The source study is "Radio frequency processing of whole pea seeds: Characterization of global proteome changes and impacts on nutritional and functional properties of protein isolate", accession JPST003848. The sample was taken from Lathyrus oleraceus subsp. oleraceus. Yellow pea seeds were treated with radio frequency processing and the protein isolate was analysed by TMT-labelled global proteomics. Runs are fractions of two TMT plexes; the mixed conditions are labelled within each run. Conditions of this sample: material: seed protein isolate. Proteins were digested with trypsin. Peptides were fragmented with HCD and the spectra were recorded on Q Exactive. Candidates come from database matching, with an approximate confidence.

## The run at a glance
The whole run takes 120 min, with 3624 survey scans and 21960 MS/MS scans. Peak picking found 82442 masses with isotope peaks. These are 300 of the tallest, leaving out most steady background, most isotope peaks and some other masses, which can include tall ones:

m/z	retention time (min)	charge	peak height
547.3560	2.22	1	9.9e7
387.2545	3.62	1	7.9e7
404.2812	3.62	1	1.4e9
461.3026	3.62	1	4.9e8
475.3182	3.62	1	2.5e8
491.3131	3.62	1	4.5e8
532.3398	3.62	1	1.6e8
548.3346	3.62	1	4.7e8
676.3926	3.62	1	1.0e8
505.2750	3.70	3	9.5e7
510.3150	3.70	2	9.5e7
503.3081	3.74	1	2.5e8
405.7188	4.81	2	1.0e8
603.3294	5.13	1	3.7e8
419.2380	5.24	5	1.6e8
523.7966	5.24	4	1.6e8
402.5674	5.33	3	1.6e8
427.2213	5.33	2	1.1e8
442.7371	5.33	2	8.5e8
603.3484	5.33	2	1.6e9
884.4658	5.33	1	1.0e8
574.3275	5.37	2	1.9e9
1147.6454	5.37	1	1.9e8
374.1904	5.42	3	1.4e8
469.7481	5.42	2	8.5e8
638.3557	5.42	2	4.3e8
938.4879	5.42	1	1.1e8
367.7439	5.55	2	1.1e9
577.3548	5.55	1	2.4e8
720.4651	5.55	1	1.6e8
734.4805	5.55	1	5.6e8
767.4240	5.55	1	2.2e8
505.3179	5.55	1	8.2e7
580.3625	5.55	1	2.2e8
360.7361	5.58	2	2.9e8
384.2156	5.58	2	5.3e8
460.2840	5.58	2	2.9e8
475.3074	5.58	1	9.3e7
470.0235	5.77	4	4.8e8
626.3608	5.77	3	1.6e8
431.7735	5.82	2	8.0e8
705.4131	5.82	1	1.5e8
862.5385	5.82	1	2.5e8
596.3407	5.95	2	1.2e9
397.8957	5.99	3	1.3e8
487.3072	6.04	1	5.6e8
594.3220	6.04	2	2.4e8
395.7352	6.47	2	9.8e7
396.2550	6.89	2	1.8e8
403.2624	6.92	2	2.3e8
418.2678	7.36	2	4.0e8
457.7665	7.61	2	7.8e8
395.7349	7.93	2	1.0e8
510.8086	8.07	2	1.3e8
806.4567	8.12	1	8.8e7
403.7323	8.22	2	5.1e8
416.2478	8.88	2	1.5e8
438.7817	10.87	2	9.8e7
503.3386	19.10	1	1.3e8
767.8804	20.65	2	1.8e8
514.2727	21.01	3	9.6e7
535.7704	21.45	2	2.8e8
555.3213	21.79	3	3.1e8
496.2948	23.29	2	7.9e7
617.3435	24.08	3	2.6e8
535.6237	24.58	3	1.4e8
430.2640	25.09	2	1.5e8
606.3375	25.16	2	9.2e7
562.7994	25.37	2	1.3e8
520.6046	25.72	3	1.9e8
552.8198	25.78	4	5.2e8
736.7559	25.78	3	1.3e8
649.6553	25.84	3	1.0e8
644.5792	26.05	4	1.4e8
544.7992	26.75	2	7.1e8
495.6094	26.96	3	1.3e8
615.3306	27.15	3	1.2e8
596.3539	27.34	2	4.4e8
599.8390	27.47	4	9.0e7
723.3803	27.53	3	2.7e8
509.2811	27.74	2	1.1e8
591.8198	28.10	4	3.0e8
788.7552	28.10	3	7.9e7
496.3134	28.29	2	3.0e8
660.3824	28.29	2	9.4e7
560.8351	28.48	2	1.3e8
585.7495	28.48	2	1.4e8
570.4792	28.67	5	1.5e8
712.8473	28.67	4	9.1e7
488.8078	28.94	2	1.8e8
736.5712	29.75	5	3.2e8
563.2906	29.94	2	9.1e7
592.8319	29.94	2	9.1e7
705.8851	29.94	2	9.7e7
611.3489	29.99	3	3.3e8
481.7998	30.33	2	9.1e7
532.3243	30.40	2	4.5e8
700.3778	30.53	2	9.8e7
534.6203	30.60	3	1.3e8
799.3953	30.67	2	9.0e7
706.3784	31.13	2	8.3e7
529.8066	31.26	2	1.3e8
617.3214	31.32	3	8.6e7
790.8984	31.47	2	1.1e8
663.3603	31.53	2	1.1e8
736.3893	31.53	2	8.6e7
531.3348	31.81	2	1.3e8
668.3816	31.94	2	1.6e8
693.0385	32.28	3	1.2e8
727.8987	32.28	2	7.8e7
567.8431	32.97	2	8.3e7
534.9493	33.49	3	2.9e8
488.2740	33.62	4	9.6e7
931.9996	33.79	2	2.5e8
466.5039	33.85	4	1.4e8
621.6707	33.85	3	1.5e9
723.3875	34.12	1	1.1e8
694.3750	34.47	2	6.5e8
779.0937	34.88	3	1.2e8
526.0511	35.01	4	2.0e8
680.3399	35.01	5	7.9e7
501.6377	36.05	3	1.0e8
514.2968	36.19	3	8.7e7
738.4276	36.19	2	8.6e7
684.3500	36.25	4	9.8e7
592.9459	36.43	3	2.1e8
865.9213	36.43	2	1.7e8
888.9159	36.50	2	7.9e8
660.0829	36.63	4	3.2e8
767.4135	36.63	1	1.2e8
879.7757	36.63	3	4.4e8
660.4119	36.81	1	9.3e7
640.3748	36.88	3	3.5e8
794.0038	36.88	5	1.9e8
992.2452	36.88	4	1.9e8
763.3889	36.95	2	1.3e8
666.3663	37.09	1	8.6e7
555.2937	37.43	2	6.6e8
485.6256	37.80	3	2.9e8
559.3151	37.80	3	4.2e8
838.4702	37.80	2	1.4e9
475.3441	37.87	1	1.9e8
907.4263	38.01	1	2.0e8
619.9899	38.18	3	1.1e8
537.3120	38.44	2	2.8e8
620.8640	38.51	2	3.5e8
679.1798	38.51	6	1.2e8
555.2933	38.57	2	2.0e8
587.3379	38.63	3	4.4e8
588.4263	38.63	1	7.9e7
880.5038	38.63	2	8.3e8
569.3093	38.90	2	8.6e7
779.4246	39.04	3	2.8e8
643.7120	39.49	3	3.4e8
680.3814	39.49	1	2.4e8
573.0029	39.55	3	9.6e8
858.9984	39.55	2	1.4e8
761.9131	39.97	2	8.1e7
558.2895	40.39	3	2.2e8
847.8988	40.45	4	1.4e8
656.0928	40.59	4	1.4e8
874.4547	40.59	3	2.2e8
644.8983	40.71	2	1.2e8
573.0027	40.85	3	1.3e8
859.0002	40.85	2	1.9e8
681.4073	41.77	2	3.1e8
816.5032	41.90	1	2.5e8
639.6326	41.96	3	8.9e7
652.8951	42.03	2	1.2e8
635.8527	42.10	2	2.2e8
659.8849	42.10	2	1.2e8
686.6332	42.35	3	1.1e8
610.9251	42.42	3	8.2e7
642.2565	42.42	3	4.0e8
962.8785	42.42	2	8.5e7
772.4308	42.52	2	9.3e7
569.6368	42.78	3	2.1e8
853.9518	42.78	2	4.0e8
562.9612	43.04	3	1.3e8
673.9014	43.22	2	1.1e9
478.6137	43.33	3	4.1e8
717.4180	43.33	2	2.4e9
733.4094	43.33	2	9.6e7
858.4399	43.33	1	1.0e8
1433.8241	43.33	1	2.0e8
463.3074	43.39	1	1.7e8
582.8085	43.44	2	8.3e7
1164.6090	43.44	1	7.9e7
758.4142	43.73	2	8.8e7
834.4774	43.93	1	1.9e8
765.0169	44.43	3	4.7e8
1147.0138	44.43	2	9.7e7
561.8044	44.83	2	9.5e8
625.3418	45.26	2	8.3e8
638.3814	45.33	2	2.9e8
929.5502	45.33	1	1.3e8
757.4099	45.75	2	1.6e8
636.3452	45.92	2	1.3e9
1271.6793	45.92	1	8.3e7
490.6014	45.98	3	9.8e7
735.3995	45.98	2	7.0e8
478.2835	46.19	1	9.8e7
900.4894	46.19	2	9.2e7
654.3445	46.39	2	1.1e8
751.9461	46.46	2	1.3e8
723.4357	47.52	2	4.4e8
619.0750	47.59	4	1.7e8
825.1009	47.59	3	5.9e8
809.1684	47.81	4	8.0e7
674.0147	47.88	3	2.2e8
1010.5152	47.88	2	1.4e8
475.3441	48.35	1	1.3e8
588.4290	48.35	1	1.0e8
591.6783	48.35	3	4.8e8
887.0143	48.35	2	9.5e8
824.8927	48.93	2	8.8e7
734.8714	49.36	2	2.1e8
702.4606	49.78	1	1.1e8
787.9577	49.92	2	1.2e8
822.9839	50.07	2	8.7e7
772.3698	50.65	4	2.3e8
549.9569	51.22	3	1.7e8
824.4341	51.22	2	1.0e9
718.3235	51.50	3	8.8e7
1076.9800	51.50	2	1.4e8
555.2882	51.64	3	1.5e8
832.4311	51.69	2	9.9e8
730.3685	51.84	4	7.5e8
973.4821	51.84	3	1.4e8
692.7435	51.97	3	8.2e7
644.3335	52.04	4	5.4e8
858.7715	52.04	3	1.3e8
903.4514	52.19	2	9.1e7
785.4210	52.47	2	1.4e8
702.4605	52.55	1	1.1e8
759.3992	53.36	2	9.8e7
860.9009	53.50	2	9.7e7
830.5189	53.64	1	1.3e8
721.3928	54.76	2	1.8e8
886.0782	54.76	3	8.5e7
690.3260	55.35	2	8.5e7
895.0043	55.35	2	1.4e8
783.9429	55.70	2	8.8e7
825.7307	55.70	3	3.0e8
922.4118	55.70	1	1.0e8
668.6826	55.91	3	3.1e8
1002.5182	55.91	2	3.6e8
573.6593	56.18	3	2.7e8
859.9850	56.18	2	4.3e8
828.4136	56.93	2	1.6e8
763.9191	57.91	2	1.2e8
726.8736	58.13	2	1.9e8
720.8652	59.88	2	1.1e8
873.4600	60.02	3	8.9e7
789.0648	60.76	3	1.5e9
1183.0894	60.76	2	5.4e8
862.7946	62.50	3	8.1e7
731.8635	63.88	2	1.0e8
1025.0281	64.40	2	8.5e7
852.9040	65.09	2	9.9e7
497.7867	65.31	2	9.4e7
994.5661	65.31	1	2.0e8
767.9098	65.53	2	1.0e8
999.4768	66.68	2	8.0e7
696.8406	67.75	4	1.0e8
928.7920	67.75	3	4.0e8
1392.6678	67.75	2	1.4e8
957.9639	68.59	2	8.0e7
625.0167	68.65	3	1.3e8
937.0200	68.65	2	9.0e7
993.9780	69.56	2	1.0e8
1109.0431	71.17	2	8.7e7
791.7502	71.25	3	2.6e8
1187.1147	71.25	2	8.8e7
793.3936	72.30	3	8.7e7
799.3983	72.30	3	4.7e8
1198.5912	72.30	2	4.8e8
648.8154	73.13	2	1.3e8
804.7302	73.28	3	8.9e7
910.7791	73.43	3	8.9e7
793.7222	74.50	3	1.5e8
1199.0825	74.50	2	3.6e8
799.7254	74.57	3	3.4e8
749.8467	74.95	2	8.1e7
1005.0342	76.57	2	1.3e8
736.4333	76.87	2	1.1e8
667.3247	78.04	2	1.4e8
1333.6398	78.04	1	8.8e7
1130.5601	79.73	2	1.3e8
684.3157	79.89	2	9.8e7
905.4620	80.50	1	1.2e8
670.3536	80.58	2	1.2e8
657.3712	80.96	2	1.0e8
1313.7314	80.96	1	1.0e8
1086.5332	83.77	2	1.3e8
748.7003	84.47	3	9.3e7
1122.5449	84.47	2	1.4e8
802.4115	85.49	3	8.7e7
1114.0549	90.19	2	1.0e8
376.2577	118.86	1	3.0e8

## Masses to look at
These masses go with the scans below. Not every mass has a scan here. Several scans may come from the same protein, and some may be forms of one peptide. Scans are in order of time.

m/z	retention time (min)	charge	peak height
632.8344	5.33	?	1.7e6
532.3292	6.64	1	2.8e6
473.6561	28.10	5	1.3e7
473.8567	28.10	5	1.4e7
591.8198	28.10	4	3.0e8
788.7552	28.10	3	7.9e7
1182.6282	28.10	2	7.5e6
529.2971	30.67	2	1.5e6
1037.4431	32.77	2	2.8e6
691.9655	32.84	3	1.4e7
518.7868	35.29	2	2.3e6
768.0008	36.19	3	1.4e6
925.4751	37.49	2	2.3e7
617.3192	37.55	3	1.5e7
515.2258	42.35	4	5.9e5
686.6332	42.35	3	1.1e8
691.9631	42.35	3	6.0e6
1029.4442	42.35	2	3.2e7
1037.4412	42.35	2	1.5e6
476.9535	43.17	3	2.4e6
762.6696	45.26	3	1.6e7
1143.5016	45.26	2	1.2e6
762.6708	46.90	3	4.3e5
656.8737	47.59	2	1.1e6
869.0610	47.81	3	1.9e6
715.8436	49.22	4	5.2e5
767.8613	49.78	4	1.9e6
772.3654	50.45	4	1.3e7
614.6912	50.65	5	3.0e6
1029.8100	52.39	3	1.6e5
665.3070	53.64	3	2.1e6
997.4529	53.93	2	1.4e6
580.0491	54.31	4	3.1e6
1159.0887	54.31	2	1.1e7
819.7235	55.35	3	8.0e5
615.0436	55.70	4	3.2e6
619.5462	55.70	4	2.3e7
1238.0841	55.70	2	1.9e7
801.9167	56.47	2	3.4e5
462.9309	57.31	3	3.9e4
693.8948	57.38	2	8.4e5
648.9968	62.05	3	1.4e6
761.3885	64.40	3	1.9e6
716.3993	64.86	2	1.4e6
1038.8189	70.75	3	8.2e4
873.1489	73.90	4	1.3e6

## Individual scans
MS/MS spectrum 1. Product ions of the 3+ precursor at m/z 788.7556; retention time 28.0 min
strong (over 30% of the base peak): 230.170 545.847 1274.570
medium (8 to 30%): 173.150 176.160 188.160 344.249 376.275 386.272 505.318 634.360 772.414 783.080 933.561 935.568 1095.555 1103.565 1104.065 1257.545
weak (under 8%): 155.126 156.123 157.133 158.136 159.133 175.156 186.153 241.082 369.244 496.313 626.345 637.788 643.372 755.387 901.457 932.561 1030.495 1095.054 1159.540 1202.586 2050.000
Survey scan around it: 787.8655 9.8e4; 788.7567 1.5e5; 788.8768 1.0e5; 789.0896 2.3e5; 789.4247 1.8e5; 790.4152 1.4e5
Matches: {"(+229.16)-RQEEEEEDVK(+229.16)EEK(+229.16)": "very high, 99%"}
Source protein: Cupin type-1 domain-containing protein (KIW84_032049, A0A9D4XTC5)
Peak identities: 376.275: y1; 505.318: y2; 634.360: y3; 496.313: y4++; 545.847: y5++; 386.272: b1; 643.372: b3; 772.414: b4; 901.457: b5; 1030.495: b6; 1159.540: b7; 1274.570: b8; 637.788: b8++; 626.345: b3-NH3; 755.387: b4-NH3; 1257.545: b8-NH3; 783.080: parent-NH3+++; 230.170: cleaved tag

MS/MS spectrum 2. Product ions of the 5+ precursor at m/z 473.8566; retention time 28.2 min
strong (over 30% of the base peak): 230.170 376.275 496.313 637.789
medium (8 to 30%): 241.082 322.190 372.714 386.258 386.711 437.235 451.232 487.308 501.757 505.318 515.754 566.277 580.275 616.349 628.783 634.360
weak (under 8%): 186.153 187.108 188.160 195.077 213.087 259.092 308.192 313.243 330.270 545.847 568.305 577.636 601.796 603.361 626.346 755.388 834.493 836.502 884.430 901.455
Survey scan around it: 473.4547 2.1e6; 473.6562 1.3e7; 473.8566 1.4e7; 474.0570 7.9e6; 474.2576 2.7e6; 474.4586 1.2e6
Matches: {"(+229.16)-RQEEEEEDVK(+229.16)EEK(+229.16) at M+1": "very high, 99%"}
Source protein: Cupin type-1 domain-containing protein (KIW84_032049, A0A9D4XTC5)
Peak identities: 376.275: y1; 505.318: y2; 634.360: y3; 496.313: y4++; 545.847: y5++; 603.361: y6++; 322.190: b3++; 386.711: b4++; 901.455: b5; 451.232: b5++; 515.754: b6++; 580.275: b7++; 637.789: b8++; 577.636: b10+++; 487.308: y2-H2O; 616.349: y3-H2O; 626.346: b3-NH3; 755.388: b4-NH3; 884.430: b5-NH3; 628.783: b8-H2O++; 241.082: int EE-H2O; 259.092: int EE; 230.170: cleaved tag

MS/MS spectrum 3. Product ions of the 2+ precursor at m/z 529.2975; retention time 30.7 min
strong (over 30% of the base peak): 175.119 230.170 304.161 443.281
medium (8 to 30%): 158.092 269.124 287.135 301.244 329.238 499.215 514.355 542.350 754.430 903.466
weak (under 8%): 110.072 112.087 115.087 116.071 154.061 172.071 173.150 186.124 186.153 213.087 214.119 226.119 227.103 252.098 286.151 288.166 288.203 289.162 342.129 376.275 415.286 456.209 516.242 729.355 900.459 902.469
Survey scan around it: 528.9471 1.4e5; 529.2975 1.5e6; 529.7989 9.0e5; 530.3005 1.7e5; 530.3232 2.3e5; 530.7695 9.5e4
Matches: {"(+229.16)-VNVPDER": "very high, 99%"}
Source protein: Obg-like ATPase 1 (KIW84_014590, A0A9D5BN33)
Peak identities: 175.119: y1; 304.161: y2; 516.242: y4; 729.355: y6; 329.238: b1; 443.281: b2; 542.350: b3; 754.430: b5; 158.092: y1-NH3; 286.151: y2-H2O; 287.135: y2-NH3; 499.215: y4-NH3; 301.244: a1; 415.286: a2; 514.355: a3; 186.124: int NV-CO; 213.087: int PD; 214.119: int NV; 342.129: int PDE; 112.087: imm. R-NH3; 230.170: cleaved tag

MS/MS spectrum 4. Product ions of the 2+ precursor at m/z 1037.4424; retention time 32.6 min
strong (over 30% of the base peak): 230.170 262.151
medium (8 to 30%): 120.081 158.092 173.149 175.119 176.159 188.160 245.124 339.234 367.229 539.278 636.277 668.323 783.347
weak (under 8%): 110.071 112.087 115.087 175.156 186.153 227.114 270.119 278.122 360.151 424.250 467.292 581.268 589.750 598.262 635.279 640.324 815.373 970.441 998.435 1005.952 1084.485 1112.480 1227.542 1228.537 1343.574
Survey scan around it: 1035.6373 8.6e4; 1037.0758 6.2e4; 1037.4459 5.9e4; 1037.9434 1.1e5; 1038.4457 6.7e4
Matches: {"(+229.16)-HGDEDTNNM(+15.99)FSGFDSR": "very high, 99%"}
Source protein: Cupin type-1 domain-containing protein (KIW84_032049, A0A9D4XTC5)
Peak identities: 175.119: y1; 262.151: y2; 581.268: y5; 815.373: y7; 367.229: b1; 424.250: b2; 539.278: b3; 668.323: b4; 783.347: b5; 998.435: b7; 1112.480: b8; 158.092: y1-NH3; 245.124: y2-NH3; 360.151: y3-NH3; 1227.542: y11-CH4SO; 339.234: a1; 640.324: a4; 970.441: a7; 1084.485: a8; 110.071: imm. H; 112.087: imm. R-NH3; 120.081: imm. F; 230.170: cleaved tag; 1228.537: y11-CH4SO isotope

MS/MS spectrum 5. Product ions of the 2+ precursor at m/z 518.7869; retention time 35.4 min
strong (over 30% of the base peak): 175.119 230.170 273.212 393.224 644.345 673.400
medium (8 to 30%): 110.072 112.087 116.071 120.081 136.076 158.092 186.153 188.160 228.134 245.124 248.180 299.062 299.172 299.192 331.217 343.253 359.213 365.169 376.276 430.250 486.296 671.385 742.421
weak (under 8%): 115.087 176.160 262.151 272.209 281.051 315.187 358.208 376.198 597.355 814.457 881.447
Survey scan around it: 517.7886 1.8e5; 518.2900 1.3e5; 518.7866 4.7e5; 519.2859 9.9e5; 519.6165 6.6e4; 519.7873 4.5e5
Matches: {"(+229.16)-EAVDFAR": "high, 90%"}
Source protein: Ras- protein rabc1 (KIW84_061139, A0A9D4W255)
Peak identities: 175.119: y1; 393.224: y3; 359.213: b1; 430.250: b2; 644.345: b4; 158.092: y1-NH3; 376.198: y3-NH3; 331.217: a1; 112.087: imm. R-NH3; 120.081: imm. F; 230.170: cleaved tag

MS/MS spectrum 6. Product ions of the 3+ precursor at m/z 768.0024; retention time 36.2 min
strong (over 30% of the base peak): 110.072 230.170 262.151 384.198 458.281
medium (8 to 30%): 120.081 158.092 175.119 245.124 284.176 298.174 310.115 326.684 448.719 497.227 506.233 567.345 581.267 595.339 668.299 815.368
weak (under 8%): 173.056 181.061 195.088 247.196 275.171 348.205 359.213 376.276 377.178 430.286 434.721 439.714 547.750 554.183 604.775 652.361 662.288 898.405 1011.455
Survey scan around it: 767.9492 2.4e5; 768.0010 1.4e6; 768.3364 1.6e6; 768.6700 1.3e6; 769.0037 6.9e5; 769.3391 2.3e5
Relative to scan 4, the neutral mass is about 228.12 Da heavier. Shared peaks include scan 4's y1, y2, y5 and y7. Shifted by that mass: scan 4's b1 to 595.339 (b2 here), b2 to 652.361 (b3 here), b5 to 1011.455 (b6 here).
Matches: {"(+229.16)-K(+100.02)HGDEDTNNM(+15.99)FSGFDSR": "high, 90%"}
Source protein: Cupin type-1 domain-containing protein (KIW84_032049, A0A9D4XTC5)
Peak identities: 175.119: y1; 262.151: y2; 377.178: y3; 581.267: y5; 668.299: y6; 815.368: y7; 458.281: b1; 595.339: b2; 298.174: b2++; 652.361: b3; 326.684: b3++; 384.198: b4++; 448.719: b5++; 1011.455: b6; 506.233: b6++; 158.092: y1-NH3; 245.124: y2-NH3; 898.405: y8-CH4SO; 439.714: b5-H2O++; 497.227: b6-H2O++; 547.750: b7-H2O++; 604.775: b8-H2O++; 662.288: b9-NH3++; 430.286: a1; 567.345: a2; 173.056: int GD; 195.088: int HG; 310.115: int HGD; 110.072: imm. H; 120.081: imm. F; 230.170: cleaved tag

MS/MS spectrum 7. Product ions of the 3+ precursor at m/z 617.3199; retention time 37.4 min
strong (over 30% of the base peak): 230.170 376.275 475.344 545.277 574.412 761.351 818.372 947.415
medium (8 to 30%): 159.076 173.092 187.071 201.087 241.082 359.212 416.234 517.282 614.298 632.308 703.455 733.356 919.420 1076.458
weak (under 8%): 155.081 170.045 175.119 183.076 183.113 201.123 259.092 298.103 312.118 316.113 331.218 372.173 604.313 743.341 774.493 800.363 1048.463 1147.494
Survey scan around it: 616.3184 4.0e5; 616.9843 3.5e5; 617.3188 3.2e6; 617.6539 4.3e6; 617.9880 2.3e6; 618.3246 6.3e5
Matches: {"(+229.16)-ESEGEGEEAEVVK(+229.16)": "very high, 99%"}
Source protein: Cupin type-1 domain-containing protein (KIW84_032049, A0A9D4XTC5)
Peak identities: 376.275: y1; 475.344: y2; 574.412: y3; 703.455: y4; 774.493: y5; 359.212: b1; 632.308: b4; 761.351: b5; 818.372: b6; 947.415: b7; 1076.458: b8; 1147.494: b9; 614.298: b4-H2O; 743.341: b5-H2O; 800.363: b6-H2O; 331.218: a1; 604.313: a4; 733.356: a5; 919.420: a7; 1048.463: a8; 159.076: int EG-CO; 173.092: int EA-CO; 183.076: int EA-H2O; 187.071: int EG; 201.087: int EA; 241.082: int EE-H2O; 259.092: int EE; 298.103: int EGE-H2O; 316.113: int EGE; 230.170: cleaved tag

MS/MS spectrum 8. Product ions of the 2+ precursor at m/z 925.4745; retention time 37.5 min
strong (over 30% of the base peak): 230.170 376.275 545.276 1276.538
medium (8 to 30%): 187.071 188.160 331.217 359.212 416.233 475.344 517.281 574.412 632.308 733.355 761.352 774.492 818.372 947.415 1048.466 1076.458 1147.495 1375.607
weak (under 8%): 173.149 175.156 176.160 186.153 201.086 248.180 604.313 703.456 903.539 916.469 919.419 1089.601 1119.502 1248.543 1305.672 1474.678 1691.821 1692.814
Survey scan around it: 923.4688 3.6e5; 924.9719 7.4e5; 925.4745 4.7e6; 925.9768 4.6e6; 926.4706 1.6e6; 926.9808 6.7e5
Same neutral mass as scan 7, in a different charge state and at about the same time. The peaks in common include scan 7's b7, b8, b9, y1, y2, y3, y4 and y5.
Matches: {"(+229.16)-ESEGEGEEAEVVK(+229.16)": "very high, 99%"}
Source protein: Cupin type-1 domain-containing protein (KIW84_032049, A0A9D4XTC5)
Peak identities: 376.275: y1; 475.344: y2; 574.412: y3; 703.456: y4; 774.492: y5; 903.539: y6; 1089.601: y8; 359.212: b1; 632.308: b4; 761.352: b5; 818.372: b6; 947.415: b7; 1076.458: b8; 1147.495: b9; 1276.538: b10; 1375.607: b11; 1474.678: b12; 331.217: a1; 604.313: a4; 733.355: a5; 919.419: a7; 1048.466: a8; 1119.502: a9; 1248.543: a10; 916.469: parent-H2O++; 187.071: int EG; 201.086: int EA; 230.170: cleaved tag

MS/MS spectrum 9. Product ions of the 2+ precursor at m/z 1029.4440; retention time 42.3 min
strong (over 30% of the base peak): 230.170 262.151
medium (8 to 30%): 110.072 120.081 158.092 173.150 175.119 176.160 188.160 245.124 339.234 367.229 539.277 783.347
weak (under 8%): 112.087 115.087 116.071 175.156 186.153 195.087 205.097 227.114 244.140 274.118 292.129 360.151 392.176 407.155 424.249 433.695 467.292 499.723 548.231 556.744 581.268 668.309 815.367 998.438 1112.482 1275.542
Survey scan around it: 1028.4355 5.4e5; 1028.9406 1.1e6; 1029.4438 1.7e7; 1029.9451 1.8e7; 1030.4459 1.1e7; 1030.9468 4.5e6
Relative to scan 4, this peptide measures about 16.00 Da lighter. Shared peaks include scan 4's b3, b5, b7, b8, y1, y2, y5 and y7.
Matches: {"(+229.16)-HGDEDTNNMFSGFDSR": "very high, 99%"}
Source protein: Cupin type-1 domain-containing protein (KIW84_032049, A0A9D4XTC5)
Peak identities: 175.119: y1; 262.151: y2; 581.268: y5; 815.367: y7; 1275.542: y11; 367.229: b1; 424.249: b2; 539.277: b3; 783.347: b5; 998.438: b7; 1112.482: b8; 556.744: b8++; 158.092: y1-NH3; 244.140: y2-H2O; 245.124: y2-NH3; 360.151: y3-NH3; 548.231: b8-NH3++; 339.234: a1; 205.097: int GF; 274.118: int FSG-H2O; 292.129: int FSG; 407.155: int SGFD; 110.072: imm. H; 112.087: imm. R-NH3; 120.081: imm. F; 230.170: cleaved tag

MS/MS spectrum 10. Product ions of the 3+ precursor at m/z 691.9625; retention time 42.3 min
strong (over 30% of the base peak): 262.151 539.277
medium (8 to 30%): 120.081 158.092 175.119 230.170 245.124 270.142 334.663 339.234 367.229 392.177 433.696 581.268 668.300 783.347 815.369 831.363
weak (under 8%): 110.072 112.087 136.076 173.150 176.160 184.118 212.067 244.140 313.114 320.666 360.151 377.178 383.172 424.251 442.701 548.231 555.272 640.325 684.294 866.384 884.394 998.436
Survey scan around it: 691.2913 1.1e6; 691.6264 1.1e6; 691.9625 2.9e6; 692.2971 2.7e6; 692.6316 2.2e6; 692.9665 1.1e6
The same neutral mass as scan 4, at another charge, but 10 min later. The peaks in common include that scan's b2, b3, b5, b7, y1, y2, y5 and y7.
Matches: {"(+229.16)-HGDEDTNNM(+15.99)FSGFDSR": "very high, 99%"}
Source protein: Cupin type-1 domain-containing protein (KIW84_032049, A0A9D4XTC5)
Peak identities: 175.119: y1; 262.151: y2; 377.178: y3; 581.268: y5; 668.300: y6; 815.369: y7; 367.229: b1; 184.118: b1++; 424.251: b2; 539.277: b3; 270.142: b3++; 334.663: b4++; 783.347: b5; 392.177: b5++; 884.394: b6; 442.701: b6++; 998.436: b7; 158.092: y1-NH3; 244.140: y2-H2O; 245.124: y2-NH3; 360.151: y3-NH3; 383.172: b5-H2O++; 866.384: b6-H2O; 433.696: b6-H2O++; 548.231: b8-NH3++; 339.234: a1; 110.072: imm. H; 112.087: imm. R-NH3; 120.081: imm. F; 230.170: cleaved tag

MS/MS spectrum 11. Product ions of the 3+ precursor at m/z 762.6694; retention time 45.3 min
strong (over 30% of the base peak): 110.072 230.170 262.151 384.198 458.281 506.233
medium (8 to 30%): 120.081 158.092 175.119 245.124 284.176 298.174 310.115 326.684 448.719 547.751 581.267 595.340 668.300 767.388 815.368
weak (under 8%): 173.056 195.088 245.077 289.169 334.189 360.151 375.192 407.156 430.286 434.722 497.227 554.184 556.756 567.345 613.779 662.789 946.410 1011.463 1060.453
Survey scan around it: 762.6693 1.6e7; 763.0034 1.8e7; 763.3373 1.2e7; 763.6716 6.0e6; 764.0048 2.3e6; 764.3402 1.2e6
Compared with scan 6, this peptide measures about 16.00 Da lighter. Shared peaks include scan 6's b5++, b6, b6++, y1, y2, y5, y6 and y7.
Matches: {"(+229.16)-K(+100.02)HGDEDTNNMFSGFDSR": "high, 90%"}
Source protein: Cupin type-1 domain-containing protein (KIW84_032049, A0A9D4XTC5)
Peak identities: 175.119: y1; 262.151: y2; 581.267: y5; 668.300: y6; 815.368: y7; 946.410: y8; 1060.453: y9; 458.281: b1; 595.340: b2; 298.174: b2++; 326.684: b3++; 767.388: b4; 384.198: b4++; 448.719: b5++; 1011.463: b6; 506.233: b6++; 556.756: b7++; 613.779: b8++; 158.092: y1-NH3; 245.124: y2-NH3; 360.151: y3-NH3; 289.169: b2-H2O++; 375.192: b4-H2O++; 497.227: b6-H2O++; 547.751: b7-H2O++; 430.286: a1; 567.345: a2; 173.056: int GD; 195.088: int HG; 245.077: int DE; 310.115: int HGD; 407.156: int SGFD; 110.072: imm. H; 120.081: imm. F; 230.170: cleaved tag

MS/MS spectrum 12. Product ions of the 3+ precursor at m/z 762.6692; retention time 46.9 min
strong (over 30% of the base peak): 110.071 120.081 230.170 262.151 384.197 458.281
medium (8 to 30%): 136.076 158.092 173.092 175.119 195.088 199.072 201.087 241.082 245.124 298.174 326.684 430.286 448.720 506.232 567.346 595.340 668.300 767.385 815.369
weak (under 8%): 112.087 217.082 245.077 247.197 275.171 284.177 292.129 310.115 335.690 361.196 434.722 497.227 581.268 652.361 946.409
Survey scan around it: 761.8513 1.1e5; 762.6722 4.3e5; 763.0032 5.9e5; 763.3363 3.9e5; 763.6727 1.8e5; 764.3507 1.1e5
The same precursor as scan 11, but 2 min later. The peaks in common include scan 11's b5++, b6++, y1, y2, y5, y6, y7 and y8.
Matches: {"(+229.16)-K(+100.02)HGDEDTNNMFSGFDSR": "high, 90%"}
Source protein: Cupin type-1 domain-containing protein (KIW84_032049, A0A9D4XTC5)
Peak identities: 175.119: y1; 262.151: y2; 581.268: y5; 668.300: y6; 815.369: y7; 946.409: y8; 458.281: b1; 595.340: b2; 298.174: b2++; 652.361: b3; 326.684: b3++; 767.385: b4; 384.197: b4++; 448.720: b5++; 506.232: b6++; 158.092: y1-NH3; 245.124: y2-NH3; 497.227: b6-H2O++; 430.286: a1; 567.346: a2; 195.088: int HG; 199.072: int DT-H2O; 217.082: int DT; 245.077: int DE; 292.129: int FSG; 310.115: int HGD; 110.071: imm. H; 112.087: imm. R-NH3; 120.081: imm. F; 230.170: cleaved tag

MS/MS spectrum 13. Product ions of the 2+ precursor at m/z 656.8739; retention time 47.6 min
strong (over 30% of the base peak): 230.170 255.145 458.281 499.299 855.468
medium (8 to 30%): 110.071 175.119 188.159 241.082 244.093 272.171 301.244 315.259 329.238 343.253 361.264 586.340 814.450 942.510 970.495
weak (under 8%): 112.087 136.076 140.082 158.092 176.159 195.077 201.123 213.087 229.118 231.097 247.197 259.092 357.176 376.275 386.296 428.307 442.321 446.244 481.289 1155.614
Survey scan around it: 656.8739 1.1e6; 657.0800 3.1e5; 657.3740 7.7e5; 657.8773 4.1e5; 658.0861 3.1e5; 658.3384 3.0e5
Matches: {"(+229.16)-LN(+0.98)QLDQVPR": "very high, 99%"}
Source protein: Cupin type-1 domain-containing protein (KIW84_032049, A0A9D4XTC5)
Peak identities: 175.119: y1; 272.171: y2; 499.299: y4; 855.468: y7; 970.495: y8; 343.253: b1; 458.281: b2; 586.340: b3; 814.450: b5; 942.510: b6; 158.092: y1-NH3; 255.145: y2-NH3; 481.289: y4-H2O; 315.259: a1; 201.123: int LD-CO; 229.118: int LD; 244.093: int N(+0.98)Q; 357.176: int N(+0.98)QL; 112.087: imm. R-NH3; 230.170: cleaved tag

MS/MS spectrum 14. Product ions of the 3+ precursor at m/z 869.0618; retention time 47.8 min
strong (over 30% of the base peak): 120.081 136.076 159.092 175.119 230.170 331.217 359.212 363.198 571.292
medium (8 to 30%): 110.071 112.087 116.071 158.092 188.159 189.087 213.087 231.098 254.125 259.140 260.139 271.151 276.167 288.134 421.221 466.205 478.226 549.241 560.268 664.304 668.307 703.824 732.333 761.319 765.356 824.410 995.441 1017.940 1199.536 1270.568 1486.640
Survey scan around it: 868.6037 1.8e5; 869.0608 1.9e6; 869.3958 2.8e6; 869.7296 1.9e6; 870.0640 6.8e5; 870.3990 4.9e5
Matches: {"(+229.16)-EPDNRYDSEAGFTETWDSTR": "very high, 99%"}
Source protein: Cupin type-1 domain-containing protein (KIW84_032049, A0A9D4XTC5)
Peak identities: 175.119: y1; 276.167: y2; 363.198: y3; 478.226: y4; 664.304: y5; 765.356: y6; 995.441: y8; 1199.536: y10; 1270.568: y11; 1486.640: y13; 1017.940: y17++; 359.212: b1; 571.292: b3; 421.221: b5++; 560.268: b7++; 668.307: b9++; 703.824: b10++; 732.333: b11++; 158.092: y1-NH3; 259.140: y2-NH3; 824.410: b5-NH3; 331.217: a1; 189.087: int ST; 213.087: int PD; 231.098: int TE; 260.139: int TW-CO; 271.151: int NR; 288.134: int TW; 549.241: int DNRY; 761.319: int PDNRYD; 112.087: imm. R-NH3; 120.081: imm. F; 136.076: imm. Y; 159.092: imm. W; 230.170: cleaved tag

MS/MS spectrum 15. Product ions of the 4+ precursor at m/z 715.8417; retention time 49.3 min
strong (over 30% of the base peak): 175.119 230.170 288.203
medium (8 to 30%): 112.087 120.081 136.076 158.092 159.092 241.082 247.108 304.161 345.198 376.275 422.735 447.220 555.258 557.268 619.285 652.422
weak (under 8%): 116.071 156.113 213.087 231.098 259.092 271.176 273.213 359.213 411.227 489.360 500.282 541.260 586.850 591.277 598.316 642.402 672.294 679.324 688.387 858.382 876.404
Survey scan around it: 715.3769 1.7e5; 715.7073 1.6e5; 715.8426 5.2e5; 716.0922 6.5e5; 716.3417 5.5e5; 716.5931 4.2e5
Matches: {"(+229.16)-DNRYDSEAGFTETWDSTRPDLR": "high, 90%"}
Source protein: Cupin type-1 domain-containing protein (KIW84_032049, A0A9D4XTC5)
Peak identities: 175.119: y1; 288.203: y2; 500.282: y4; 422.735: y7++; 345.198: b1; 447.220: b5++; 555.258: b7++; 619.285: b9++; 858.382: b13++; 158.092: y1-NH3; 271.176: y2-NH3; 679.324: y11-H2O++; 598.316: b3-NH3; 213.087: int PD; 231.098: int TE; 112.087: imm. R-NH3; 120.081: imm. F; 136.076: imm. Y; 159.092: imm. W; 230.170: cleaved tag

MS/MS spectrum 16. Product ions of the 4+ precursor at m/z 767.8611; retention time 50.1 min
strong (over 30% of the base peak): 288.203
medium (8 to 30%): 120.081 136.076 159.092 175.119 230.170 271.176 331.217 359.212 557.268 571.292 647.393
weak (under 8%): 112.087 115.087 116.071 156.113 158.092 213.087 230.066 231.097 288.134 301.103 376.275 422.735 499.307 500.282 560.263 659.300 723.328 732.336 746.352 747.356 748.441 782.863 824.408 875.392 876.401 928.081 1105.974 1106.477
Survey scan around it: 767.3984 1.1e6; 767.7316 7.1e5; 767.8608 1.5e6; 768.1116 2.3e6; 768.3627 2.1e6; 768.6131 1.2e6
Matches: {"(+229.16)-EPDNRYDS(-18.01)EAGFTETWDSTRPDLR": "very low, 20%", "(+229.16)-EPDNRYDSE(-18.01)AGFTETWDSTRPDLR": "very low, 10%", "(+229.16)-EPDNRYD(-18.01)SEAGFTETWDSTRPDLR": "very low, 5%", "other": "moderate, 65%"}
The fragments leave the site open.
Source protein: Cupin type-1 domain-containing protein (KIW84_032049, A0A9D4XTC5), if the peptide is right
Peak identities for the first candidate: 175.119: y1; 288.203: y2; 500.282: y4; 422.735: y7++; 359.212: b1; 571.292: b3; 560.263: b7++; 659.300: b9++; 723.328: b11++; 158.092: y1-NH3; 271.176: y2-NH3; 1105.974: y19-NH3++; 824.408: b5-NH3; 331.217: a1; 213.087: int PD; 231.097: int TE; 288.134: int TW; 112.087: imm. R-NH3; 120.081: imm. F; 136.076: imm. Y; 159.092: imm. W; 230.170: cleaved tag; 1106.477: y19-NH3++ isotope

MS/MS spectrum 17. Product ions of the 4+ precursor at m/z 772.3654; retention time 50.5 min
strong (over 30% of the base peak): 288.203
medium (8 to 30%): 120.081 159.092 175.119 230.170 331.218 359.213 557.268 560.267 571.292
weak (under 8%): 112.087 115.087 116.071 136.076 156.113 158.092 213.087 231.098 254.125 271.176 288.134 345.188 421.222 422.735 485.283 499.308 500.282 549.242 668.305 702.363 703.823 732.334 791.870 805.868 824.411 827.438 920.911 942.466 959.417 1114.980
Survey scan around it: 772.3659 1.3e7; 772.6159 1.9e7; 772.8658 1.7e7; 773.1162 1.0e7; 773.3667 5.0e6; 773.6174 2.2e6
Against scan 15, the neutral mass is about 226.09 Da heavier. Shared peaks include scan 15's y1, y2, y4 and y7++. Moved by the same mass, divided by the ion's charge: that scan's b1 to 571.292 (b3 here), b5++ to 560.267 (b7++ here), b7++ to 668.305 (b9++ here), b9++ to 732.334 (b11++ here).
Matches: {"(+229.16)-EPDNRYDSEAGFTETWDSTRPDLR": "very high, 99%"}
Source protein: Cupin type-1 domain-containing protein (KIW84_032049, A0A9D4XTC5)
Peak identities: 175.119: y1; 288.203: y2; 500.282: y4; 422.735: y7++; 359.213: b1; 571.292: b3; 421.222: b5++; 560.267: b7++; 668.305: b9++; 703.823: b10++; 732.334: b11++; 805.868: b12++; 920.911: b14++; 158.092: y1-NH3; 271.176: y2-NH3; 827.438: y7-NH3; 942.466: y8-NH3; 824.411: b5-NH3; 331.218: a1; 213.087: int PD; 231.098: int TE; 288.134: int TW; 345.188: int STR; 549.242: int DNRY; 112.087: imm. R-NH3; 120.081: imm. F; 136.076: imm. Y; 159.092: imm. W; 230.170: cleaved tag

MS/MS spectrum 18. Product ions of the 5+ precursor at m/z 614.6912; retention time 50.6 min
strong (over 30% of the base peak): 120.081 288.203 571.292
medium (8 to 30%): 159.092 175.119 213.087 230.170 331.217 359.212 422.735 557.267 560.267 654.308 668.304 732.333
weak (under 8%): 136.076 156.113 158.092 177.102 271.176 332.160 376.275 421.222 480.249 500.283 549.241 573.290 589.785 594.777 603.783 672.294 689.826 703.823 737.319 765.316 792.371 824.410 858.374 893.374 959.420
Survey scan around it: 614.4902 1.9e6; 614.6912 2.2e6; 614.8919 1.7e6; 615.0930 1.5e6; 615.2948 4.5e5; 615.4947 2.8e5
Matches: none found

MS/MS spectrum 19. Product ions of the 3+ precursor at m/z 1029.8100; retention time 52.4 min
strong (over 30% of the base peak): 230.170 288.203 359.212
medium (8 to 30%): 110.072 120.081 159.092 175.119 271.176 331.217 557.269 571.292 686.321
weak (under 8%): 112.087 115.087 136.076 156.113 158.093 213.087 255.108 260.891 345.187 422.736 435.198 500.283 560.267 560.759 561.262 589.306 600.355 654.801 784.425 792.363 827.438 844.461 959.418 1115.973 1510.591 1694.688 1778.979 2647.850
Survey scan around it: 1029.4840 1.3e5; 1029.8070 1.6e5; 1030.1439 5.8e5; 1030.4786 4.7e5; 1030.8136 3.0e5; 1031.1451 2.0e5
Against scan 17, the neutral mass is about 0.98 Da heavier. The peaks in common include that scan's b1, b3, y1, y2, y4 and y7++. Shifted by that mass, divided by the ion's charge: that scan's b7++ to 560.759.
Matches: {"(+229.16)-EPDN(+0.98)RYDSEAGFTETWDSTRPDLR": "high, 85%", "other": "very low, 15%"}
Source protein: Cupin type-1 domain-containing protein (KIW84_032049, A0A9D4XTC5)
Peak identities: 175.119: y1; 288.203: y2; 500.283: y4; 844.461: y7; 422.736: y7++; 359.212: b1; 571.292: b3; 686.321: b4; 560.759: b7++; 158.093: y1-NH3; 271.176: y2-NH3; 827.438: y7-NH3; 331.217: a1; 213.087: int PD; 345.187: int STR; 435.198: int N(+0.98)RY; 112.087: imm. R-NH3; 120.081: imm. F; 136.076: imm. Y; 159.092: imm. W; 230.170: cleaved tag

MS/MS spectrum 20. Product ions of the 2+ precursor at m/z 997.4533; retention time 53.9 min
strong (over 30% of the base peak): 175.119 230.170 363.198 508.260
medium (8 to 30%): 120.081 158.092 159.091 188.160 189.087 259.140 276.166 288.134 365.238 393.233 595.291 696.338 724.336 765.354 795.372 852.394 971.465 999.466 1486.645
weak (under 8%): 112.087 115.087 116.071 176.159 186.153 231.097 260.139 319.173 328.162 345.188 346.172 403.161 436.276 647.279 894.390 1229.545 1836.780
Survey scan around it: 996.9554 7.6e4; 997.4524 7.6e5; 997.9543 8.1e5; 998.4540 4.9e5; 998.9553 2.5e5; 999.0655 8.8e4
Compared with scan 14, this peptide measures about 611.27 Da lighter. Shared peaks include that scan's y1, y2, y3, y6 and y13.
Matches: {"(+229.16)-YDSEAGFTETWDSTR": "very high, 99%"}
Source protein: Cupin type-1 domain-containing protein (KIW84_032049, A0A9D4XTC5)
Peak identities: 175.119: y1; 276.166: y2; 363.198: y3; 765.354: y6; 894.390: y7; 1486.645: y13; 393.233: b1; 508.260: b2; 595.291: b3; 724.336: b4; 795.372: b5; 852.394: b6; 999.466: b7; 1229.545: b9; 158.092: y1-NH3; 259.140: y2-NH3; 345.188: y3-H2O; 346.172: y3-NH3; 647.279: y5-NH3; 365.238: a1; 696.338: a4; 971.465: a7; 189.087: int ST; 231.097: int TE; 260.139: int TW-CO; 288.134: int TW; 403.161: int TWD; 112.087: imm. R-NH3; 120.081: imm. F; 159.091: imm. W; 230.170: cleaved tag

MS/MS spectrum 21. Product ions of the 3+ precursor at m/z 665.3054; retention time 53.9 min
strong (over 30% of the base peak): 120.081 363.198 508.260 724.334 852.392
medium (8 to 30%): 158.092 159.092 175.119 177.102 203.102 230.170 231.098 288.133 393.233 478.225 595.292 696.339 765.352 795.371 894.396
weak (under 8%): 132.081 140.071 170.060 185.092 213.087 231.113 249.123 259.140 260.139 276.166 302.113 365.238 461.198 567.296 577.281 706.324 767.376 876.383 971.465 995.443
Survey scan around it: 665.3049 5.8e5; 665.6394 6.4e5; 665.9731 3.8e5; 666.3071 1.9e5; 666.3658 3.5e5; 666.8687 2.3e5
The same neutral mass as scan 20, in a different charge state and at about the same time. Shared peaks include that scan's b4, b5, b6, y1, y2, y3, y6 and y7.
Matches: {"(+229.16)-YDSEAGFTETWDSTR": "very high, 99%"}
Source protein: Cupin type-1 domain-containing protein (KIW84_032049, A0A9D4XTC5)
Peak identities: 175.119: y1; 276.166: y2; 363.198: y3; 478.225: y4; 765.352: y6; 894.396: y7; 995.443: y8; 393.233: b1; 508.260: b2; 595.292: b3; 724.334: b4; 795.371: b5; 852.392: b6; 158.092: y1-NH3; 259.140: y2-NH3; 461.198: y4-NH3; 876.383: y7-H2O; 577.281: b3-H2O; 706.324: b4-H2O; 365.238: a1; 567.296: a3; 696.339: a4; 767.376: a5; 203.102: int TE-CO; 213.087: int TE-H2O; 231.098: int TE; 231.113: int FT-H2O; 249.123: int FT; 260.139: int TW-CO; 288.133: int TW; 302.113: int WD; 120.081: imm. F; 159.092: imm. W; 230.170: cleaved tag

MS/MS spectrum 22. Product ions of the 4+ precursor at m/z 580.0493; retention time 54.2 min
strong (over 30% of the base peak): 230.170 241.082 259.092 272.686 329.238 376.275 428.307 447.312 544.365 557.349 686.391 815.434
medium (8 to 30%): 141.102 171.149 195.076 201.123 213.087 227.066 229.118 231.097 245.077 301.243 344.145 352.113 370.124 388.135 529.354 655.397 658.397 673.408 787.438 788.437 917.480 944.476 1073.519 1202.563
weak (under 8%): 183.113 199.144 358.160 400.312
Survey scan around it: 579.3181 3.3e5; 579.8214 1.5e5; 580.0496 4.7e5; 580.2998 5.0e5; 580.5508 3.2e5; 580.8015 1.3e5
Matches: not identified

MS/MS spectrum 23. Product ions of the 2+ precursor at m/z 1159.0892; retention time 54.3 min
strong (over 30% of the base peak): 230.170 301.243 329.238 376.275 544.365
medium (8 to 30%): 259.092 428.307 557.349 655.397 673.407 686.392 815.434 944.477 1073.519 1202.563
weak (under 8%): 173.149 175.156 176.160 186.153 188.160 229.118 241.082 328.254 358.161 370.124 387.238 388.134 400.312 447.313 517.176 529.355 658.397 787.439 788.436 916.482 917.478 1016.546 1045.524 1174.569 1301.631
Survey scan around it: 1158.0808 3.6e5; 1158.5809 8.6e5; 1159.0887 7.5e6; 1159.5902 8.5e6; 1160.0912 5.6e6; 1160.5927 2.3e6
Matches: none found

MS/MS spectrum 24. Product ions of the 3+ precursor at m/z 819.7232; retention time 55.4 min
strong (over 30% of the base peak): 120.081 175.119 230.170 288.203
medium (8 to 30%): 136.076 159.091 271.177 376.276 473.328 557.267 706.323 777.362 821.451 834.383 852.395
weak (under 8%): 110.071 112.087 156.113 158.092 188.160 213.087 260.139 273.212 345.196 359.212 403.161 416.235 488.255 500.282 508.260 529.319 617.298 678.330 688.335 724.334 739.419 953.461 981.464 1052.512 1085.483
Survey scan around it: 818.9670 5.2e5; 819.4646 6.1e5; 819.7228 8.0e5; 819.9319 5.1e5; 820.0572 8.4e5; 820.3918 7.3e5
Matches: none found

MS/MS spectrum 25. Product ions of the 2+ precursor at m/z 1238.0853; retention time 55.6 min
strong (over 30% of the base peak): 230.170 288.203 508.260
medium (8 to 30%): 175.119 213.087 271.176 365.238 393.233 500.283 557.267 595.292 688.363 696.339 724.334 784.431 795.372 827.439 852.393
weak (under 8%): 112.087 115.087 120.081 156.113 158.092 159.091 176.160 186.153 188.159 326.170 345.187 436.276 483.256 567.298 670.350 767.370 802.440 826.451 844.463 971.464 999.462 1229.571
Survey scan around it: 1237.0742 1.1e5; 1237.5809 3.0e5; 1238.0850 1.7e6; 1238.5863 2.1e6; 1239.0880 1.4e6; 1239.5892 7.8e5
Against scan 15, this peptide measures about 385.18 Da lighter. The peaks in common include scan 15's y1, y2 and y4.
Matches: {"(+229.16)-YDSEAGFTETWDSTRPDLR": "very high, 99%"}
Source protein: Cupin type-1 domain-containing protein (KIW84_032049, A0A9D4XTC5)
Peak identities: 175.119: y1; 288.203: y2; 500.283: y4; 844.463: y7; 393.233: b1; 508.260: b2; 595.292: b3; 724.334: b4; 795.372: b5; 852.393: b6; 999.462: b7; 158.092: y1-NH3; 271.176: y2-NH3; 483.256: y4-NH3; 826.451: y7-H2O; 827.439: y7-NH3; 365.238: a1; 567.298: a3; 696.339: a4; 971.464: a7; 213.087: int PD; 326.170: int PDL; 345.187: int STR; 112.087: imm. R-NH3; 120.081: imm. F; 159.091: imm. W; 230.170: cleaved tag

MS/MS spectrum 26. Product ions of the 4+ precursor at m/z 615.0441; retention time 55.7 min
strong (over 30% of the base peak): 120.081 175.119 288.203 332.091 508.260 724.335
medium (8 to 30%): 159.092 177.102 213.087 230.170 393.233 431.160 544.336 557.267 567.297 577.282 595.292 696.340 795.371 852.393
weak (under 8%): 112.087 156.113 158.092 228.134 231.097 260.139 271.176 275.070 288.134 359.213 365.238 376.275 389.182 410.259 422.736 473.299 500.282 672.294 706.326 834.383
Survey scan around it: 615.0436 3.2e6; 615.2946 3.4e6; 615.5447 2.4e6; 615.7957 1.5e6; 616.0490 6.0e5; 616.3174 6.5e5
Matches: unassigned

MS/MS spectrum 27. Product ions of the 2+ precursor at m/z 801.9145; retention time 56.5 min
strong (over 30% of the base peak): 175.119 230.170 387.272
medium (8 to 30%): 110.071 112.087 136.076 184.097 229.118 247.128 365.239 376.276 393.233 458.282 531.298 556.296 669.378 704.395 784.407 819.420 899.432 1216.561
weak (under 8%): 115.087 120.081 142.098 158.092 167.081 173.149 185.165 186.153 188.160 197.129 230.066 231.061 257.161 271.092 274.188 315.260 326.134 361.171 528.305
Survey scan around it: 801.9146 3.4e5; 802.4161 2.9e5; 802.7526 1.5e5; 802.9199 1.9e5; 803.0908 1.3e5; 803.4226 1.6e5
Matches: {"(+229.16)-YYLDDTTDIVR": "very high, 99%"}
Source protein: alpha,alpha-trehalose-phosphate synthase (UDP-forming) (KIW84_070252, A0A9D4VFK7)
Peak identities: 175.119: y1; 274.188: y2; 387.272: y3; 704.395: y6; 819.420: y7; 393.233: b1; 556.296: b2; 669.378: b3; 784.407: b4; 899.432: b5; 1216.561: b8; 158.092: y1-NH3; 257.161: y2-NH3; 365.239: a1; 528.305: a2; 229.118: int LD; 231.061: int DD; 112.087: imm. R-NH3; 136.076: imm. Y; 230.170: cleaved tag

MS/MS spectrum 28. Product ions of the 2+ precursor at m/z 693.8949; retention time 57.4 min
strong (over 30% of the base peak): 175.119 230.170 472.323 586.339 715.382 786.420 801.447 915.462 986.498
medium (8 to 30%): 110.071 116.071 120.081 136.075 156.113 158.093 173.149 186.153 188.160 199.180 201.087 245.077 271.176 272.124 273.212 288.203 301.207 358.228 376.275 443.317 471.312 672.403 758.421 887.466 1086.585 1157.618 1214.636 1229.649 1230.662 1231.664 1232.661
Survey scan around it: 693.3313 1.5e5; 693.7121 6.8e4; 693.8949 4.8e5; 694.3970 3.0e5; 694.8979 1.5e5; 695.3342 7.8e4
Matches: {"(+229.16)-AGIDEAEALIR": "very high, 99%"}
Source protein: Vesicle transport v-SNARE 13 (KIW84_036036, A0A9D4Y4F0)
Peak identities: 175.119: y1; 288.203: y2; 472.323: y4; 672.403: y6; 801.447: y7; 1086.585: y10; 301.207: b1; 358.228: b2; 471.312: b3; 586.339: b4; 715.382: b5; 786.420: b6; 915.462: b7; 986.498: b8; 158.093: y1-NH3; 271.176: y2-NH3; 273.212: a1; 443.317: a3; 758.421: a6; 887.466: a7; 201.087: int EA; 245.077: int DE; 272.124: int AEA; 230.170: cleaved tag

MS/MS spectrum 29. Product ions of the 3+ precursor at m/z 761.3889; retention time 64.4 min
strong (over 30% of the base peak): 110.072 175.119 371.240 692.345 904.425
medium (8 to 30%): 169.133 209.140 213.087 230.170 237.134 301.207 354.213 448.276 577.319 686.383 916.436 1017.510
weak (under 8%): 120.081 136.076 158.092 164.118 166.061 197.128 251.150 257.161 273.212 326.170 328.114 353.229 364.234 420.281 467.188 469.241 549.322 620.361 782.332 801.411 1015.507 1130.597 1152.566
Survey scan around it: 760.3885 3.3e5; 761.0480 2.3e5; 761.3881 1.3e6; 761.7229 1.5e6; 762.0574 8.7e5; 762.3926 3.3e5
Matches: {"(+229.16)-AFEDPDIIHVDDTVDPVR": "very high, 99%"}
Source protein: Obg-like ATPase 1 (KIW84_014590, A0A9D5BN33)
Peak identities: 175.119: y1; 371.240: y3; 686.383: y6; 801.411: y7; 916.436: y8; 1015.507: y9; 1152.566: y10; 301.207: b1; 448.276: b2; 577.319: b3; 692.345: b4; 904.425: b6; 1017.510: b7; 1130.597: b8; 158.092: y1-NH3; 257.161: y2-NH3; 353.229: y3-H2O; 354.213: y3-NH3; 469.241: y4-NH3; 273.212: a1; 420.281: a2; 549.322: a3; 169.133: int PV-CO; 197.128: int PV; 209.140: int HV-CO; 213.087: int DP; 237.134: int HV; 251.150: int IH; 326.170: int PDI; 328.114: int DPD; 364.234: int IIH; 467.188: int HVDD; 110.072: imm. H; 120.081: imm. F; 230.170: cleaved tag

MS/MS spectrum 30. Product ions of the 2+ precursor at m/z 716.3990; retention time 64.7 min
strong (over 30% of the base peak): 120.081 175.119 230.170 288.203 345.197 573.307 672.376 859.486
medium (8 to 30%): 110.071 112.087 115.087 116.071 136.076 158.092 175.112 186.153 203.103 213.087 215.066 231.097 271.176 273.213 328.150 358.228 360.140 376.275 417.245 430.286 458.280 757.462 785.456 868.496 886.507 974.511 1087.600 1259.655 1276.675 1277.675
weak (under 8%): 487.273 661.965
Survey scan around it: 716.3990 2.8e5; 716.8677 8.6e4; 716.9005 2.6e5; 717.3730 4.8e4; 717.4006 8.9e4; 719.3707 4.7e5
Matches: {"(+229.16)-DLDVITEELR": "very high, 99%"}
Source protein: Obg-like ATPase 1 (KIW84_014590, A0A9D5BN33)
Peak identities: 175.119: y1; 288.203: y2; 417.245: y3; 859.486: y7; 974.511: y8; 1087.600: y9; 345.197: b1; 458.280: b2; 573.307: b3; 672.376: b4; 785.456: b5; 886.507: b6; 158.092: y1-NH3; 271.176: y2-NH3; 868.496: b6-H2O; 430.286: a2; 757.462: a5; 203.103: int TE-CO; 213.087: int TE-H2O; 231.097: int TE; 360.140: int TEE; 112.087: imm. R-NH3; 230.170: cleaved tag

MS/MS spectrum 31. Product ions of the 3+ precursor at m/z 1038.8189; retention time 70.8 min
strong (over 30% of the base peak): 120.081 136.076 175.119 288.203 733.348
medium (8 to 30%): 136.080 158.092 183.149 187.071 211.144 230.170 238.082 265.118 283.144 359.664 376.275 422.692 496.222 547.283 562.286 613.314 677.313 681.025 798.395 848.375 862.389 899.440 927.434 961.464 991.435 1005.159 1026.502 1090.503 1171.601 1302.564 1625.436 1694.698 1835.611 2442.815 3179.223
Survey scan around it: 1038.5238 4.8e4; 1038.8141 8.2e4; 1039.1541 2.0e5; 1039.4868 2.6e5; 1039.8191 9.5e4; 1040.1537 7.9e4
Matches: {"(+229.16)-GM(+15.99)QDGQEVLFYEDGEPIIDGESGDLR": "high, 90%"}
Source protein: DnaJ protein ERDJ3B (KIW84_030927, A0A9D5AZZ0)
Peak identities: 175.119: y1; 288.203: y2; 547.283: y5; 733.348: y7; 848.375: y8; 961.464: y9; 1171.601: y11; 562.286: b3; 677.313: b4; 862.389: b6; 991.435: b7; 1090.503: b8; 158.092: y1-NH3; 613.314: b4-CH4SO; 798.395: b6-CH4SO; 927.434: b7-CH4SO; 1026.502: b8-CH4SO; 183.149: int PI-CO; 187.071: int GE; 211.144: int PI; 120.081: imm. F; 136.076: imm. Y; 230.170: cleaved tag

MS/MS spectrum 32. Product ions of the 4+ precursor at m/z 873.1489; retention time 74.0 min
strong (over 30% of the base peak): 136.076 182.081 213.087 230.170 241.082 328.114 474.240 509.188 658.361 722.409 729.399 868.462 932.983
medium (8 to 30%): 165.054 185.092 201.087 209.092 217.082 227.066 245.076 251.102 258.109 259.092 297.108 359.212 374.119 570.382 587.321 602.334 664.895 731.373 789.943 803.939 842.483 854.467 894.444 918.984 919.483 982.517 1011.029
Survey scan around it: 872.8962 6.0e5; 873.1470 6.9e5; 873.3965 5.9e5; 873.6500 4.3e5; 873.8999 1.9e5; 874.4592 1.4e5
Matches: {"(+229.16)-EDLAALEK(+229.16)DYEEVGAEGAEDEEEPDDY at M+1": "very high, 99%"}
Source protein: Tubulin alpha chain (KIW84_071837, A0A9D4VJQ6)
Peak identities: 182.081: y1; 297.108: y2; 509.188: y4; 359.212: b1; 474.240: b2; 587.321: b3; 658.361: b4; 729.399: b5; 842.483: b6; 664.895: b8++; 722.409: b9++; 803.939: b10++; 868.462: b11++; 932.983: b12++; 982.517: b13++; 1011.029: b14++; 185.092: int PD-CO; 201.087: int AE; 213.087: int PD; 217.082: int ED-CO; 227.066: int ED-H2O; 241.082: int EE-H2O; 245.076: int ED; 258.109: int GAE; 259.092: int EE; 328.114: int PDD; 374.119: int EDE; 602.334: int EK(+229.16)D; 136.076: imm. Y; 230.170: cleaved tag

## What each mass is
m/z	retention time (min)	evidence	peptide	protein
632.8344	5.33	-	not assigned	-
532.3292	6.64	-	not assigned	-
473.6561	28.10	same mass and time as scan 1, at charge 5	(+229.16)-RQEEEEEDVK(+229.16)EEK(+229.16)	Cupin type-1 domain-containing protein (A0A9D4XTC5)
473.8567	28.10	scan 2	(+229.16)-RQEEEEEDVK(+229.16)EEK(+229.16) at M+1	Cupin type-1 domain-containing protein (A0A9D4XTC5)
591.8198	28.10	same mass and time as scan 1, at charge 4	(+229.16)-RQEEEEEDVK(+229.16)EEK(+229.16)	Cupin type-1 domain-containing protein (A0A9D4XTC5)
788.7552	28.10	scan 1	(+229.16)-RQEEEEEDVK(+229.16)EEK(+229.16)	Cupin type-1 domain-containing protein (A0A9D4XTC5)
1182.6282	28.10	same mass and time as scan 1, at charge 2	(+229.16)-RQEEEEEDVK(+229.16)EEK(+229.16)	Cupin type-1 domain-containing protein (A0A9D4XTC5)
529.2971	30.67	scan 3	(+229.16)-VNVPDER	Obg-like ATPase 1 (A0A9D5BN33)
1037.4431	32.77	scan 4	(+229.16)-HGDEDTNNM(+15.99)FSGFDSR	Cupin type-1 domain-containing protein (A0A9D4XTC5)
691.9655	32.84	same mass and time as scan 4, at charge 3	(+229.16)-HGDEDTNNM(+15.99)FSGFDSR	Cupin type-1 domain-containing protein (A0A9D4XTC5)
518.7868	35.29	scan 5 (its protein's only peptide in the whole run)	(+229.16)-EAVDFAR	Ras- protein rabc1 (A0A9D4W255) (rests on one peptide)
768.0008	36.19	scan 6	(+229.16)-K(+100.02)HGDEDTNNM(+15.99)FSGFDSR	Cupin type-1 domain-containing protein (A0A9D4XTC5)
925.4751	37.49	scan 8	(+229.16)-ESEGEGEEAEVVK(+229.16)	Cupin type-1 domain-containing protein (A0A9D4XTC5)
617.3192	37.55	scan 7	(+229.16)-ESEGEGEEAEVVK(+229.16)	Cupin type-1 domain-containing protein (A0A9D4XTC5)
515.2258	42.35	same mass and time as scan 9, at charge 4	(+229.16)-HGDEDTNNMFSGFDSR	Cupin type-1 domain-containing protein (A0A9D4XTC5)
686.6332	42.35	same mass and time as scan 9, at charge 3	(+229.16)-HGDEDTNNMFSGFDSR	Cupin type-1 domain-containing protein (A0A9D4XTC5)
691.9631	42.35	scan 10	(+229.16)-HGDEDTNNM(+15.99)FSGFDSR	Cupin type-1 domain-containing protein (A0A9D4XTC5)
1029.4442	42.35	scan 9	(+229.16)-HGDEDTNNMFSGFDSR	Cupin type-1 domain-containing protein (A0A9D4XTC5)
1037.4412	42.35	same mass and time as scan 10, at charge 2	(+229.16)-HGDEDTNNM(+15.99)FSGFDSR	Cupin type-1 domain-containing protein (A0A9D4XTC5)
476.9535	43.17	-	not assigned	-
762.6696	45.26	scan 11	(+229.16)-K(+100.02)HGDEDTNNMFSGFDSR	Cupin type-1 domain-containing protein (A0A9D4XTC5)
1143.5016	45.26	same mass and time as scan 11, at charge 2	(+229.16)-K(+100.02)HGDEDTNNMFSGFDSR	Cupin type-1 domain-containing protein (A0A9D4XTC5)
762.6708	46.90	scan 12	(+229.16)-K(+100.02)HGDEDTNNMFSGFDSR	Cupin type-1 domain-containing protein (A0A9D4XTC5)
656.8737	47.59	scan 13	(+229.16)-LN(+0.98)QLDQVPR	Cupin type-1 domain-containing protein (A0A9D4XTC5)
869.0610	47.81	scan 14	(+229.16)-EPDNRYDSEAGFTETWDSTR	Cupin type-1 domain-containing protein (A0A9D4XTC5)
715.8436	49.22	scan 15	(+229.16)-DNRYDSEAGFTETWDSTRPDLR	Cupin type-1 domain-containing protein (A0A9D4XTC5)
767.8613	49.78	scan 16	(+229.16)-EPDNRYDS(-18.01)EAGFTETWDSTRPDLR (only a guess)	Cupin type-1 domain-containing protein (A0A9D4XTC5), if the peptide is right
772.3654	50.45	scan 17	(+229.16)-EPDNRYDSEAGFTETWDSTRPDLR	Cupin type-1 domain-containing protein (A0A9D4XTC5)
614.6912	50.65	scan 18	not assigned	-
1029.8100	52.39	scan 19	(+229.16)-EPDN(+0.98)RYDSEAGFTETWDSTRPDLR	Cupin type-1 domain-containing protein (A0A9D4XTC5)
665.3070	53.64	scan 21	(+229.16)-YDSEAGFTETWDSTR	Cupin type-1 domain-containing protein (A0A9D4XTC5)
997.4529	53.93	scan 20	(+229.16)-YDSEAGFTETWDSTR	Cupin type-1 domain-containing protein (A0A9D4XTC5)
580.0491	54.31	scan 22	not assigned	-
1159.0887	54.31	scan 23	not assigned	-
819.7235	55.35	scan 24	not assigned	-
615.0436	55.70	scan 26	not assigned	-
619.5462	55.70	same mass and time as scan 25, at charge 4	(+229.16)-YDSEAGFTETWDSTRPDLR	Cupin type-1 domain-containing protein (A0A9D4XTC5)
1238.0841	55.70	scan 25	(+229.16)-YDSEAGFTETWDSTRPDLR	Cupin type-1 domain-containing protein (A0A9D4XTC5)
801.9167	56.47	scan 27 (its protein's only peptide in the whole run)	(+229.16)-YYLDDTTDIVR	alpha,alpha-trehalose-phosphate synthase (UDP-forming) (A0A9D4VFK7) (rests on one peptide)
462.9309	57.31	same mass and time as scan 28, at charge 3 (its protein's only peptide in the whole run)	(+229.16)-AGIDEAEALIR	Vesicle transport v-SNARE 13 (A0A9D4Y4F0) (rests on one peptide)
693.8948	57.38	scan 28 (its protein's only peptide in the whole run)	(+229.16)-AGIDEAEALIR	Vesicle transport v-SNARE 13 (A0A9D4Y4F0) (rests on one peptide)
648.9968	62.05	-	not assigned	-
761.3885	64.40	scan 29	(+229.16)-AFEDPDIIHVDDTVDPVR	Obg-like ATPase 1 (A0A9D5BN33)
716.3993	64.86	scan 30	(+229.16)-DLDVITEELR	Obg-like ATPase 1 (A0A9D5BN33)
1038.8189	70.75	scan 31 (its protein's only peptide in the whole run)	(+229.16)-GM(+15.99)QDGQEVLFYEDGEPIIDGESGDLR	DnaJ protein ERDJ3B (A0A9D5AZZ0) (rests on one peptide)
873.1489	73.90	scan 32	(+229.16)-EDLAALEK(+229.16)DYEEVGAEGAEDEEEPDDY at M+1	Tubulin alpha chain (A0A9D4VJQ6)

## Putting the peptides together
- Scans 1, 2, 4, 6, 7, 8, 9, 10, 11, 12, 13, 14, 15, 17, 19, 20, 21 and 25: 10 peptides of Cupin type-1 domain-containing protein (KIW84_032049, A0A9D4XTC5). These scans cover residues 46-69, 177-185, 205-221, 314-326 and 351-363 of its 566 residues. Scan 16 may belong here too.
- Scans 3, 29 and 30: 3 peptides of Obg-like ATPase 1 (KIW84_014590, A0A9D5BN33). These scans cover residues 66-72 and 128-155 of its 394 residues.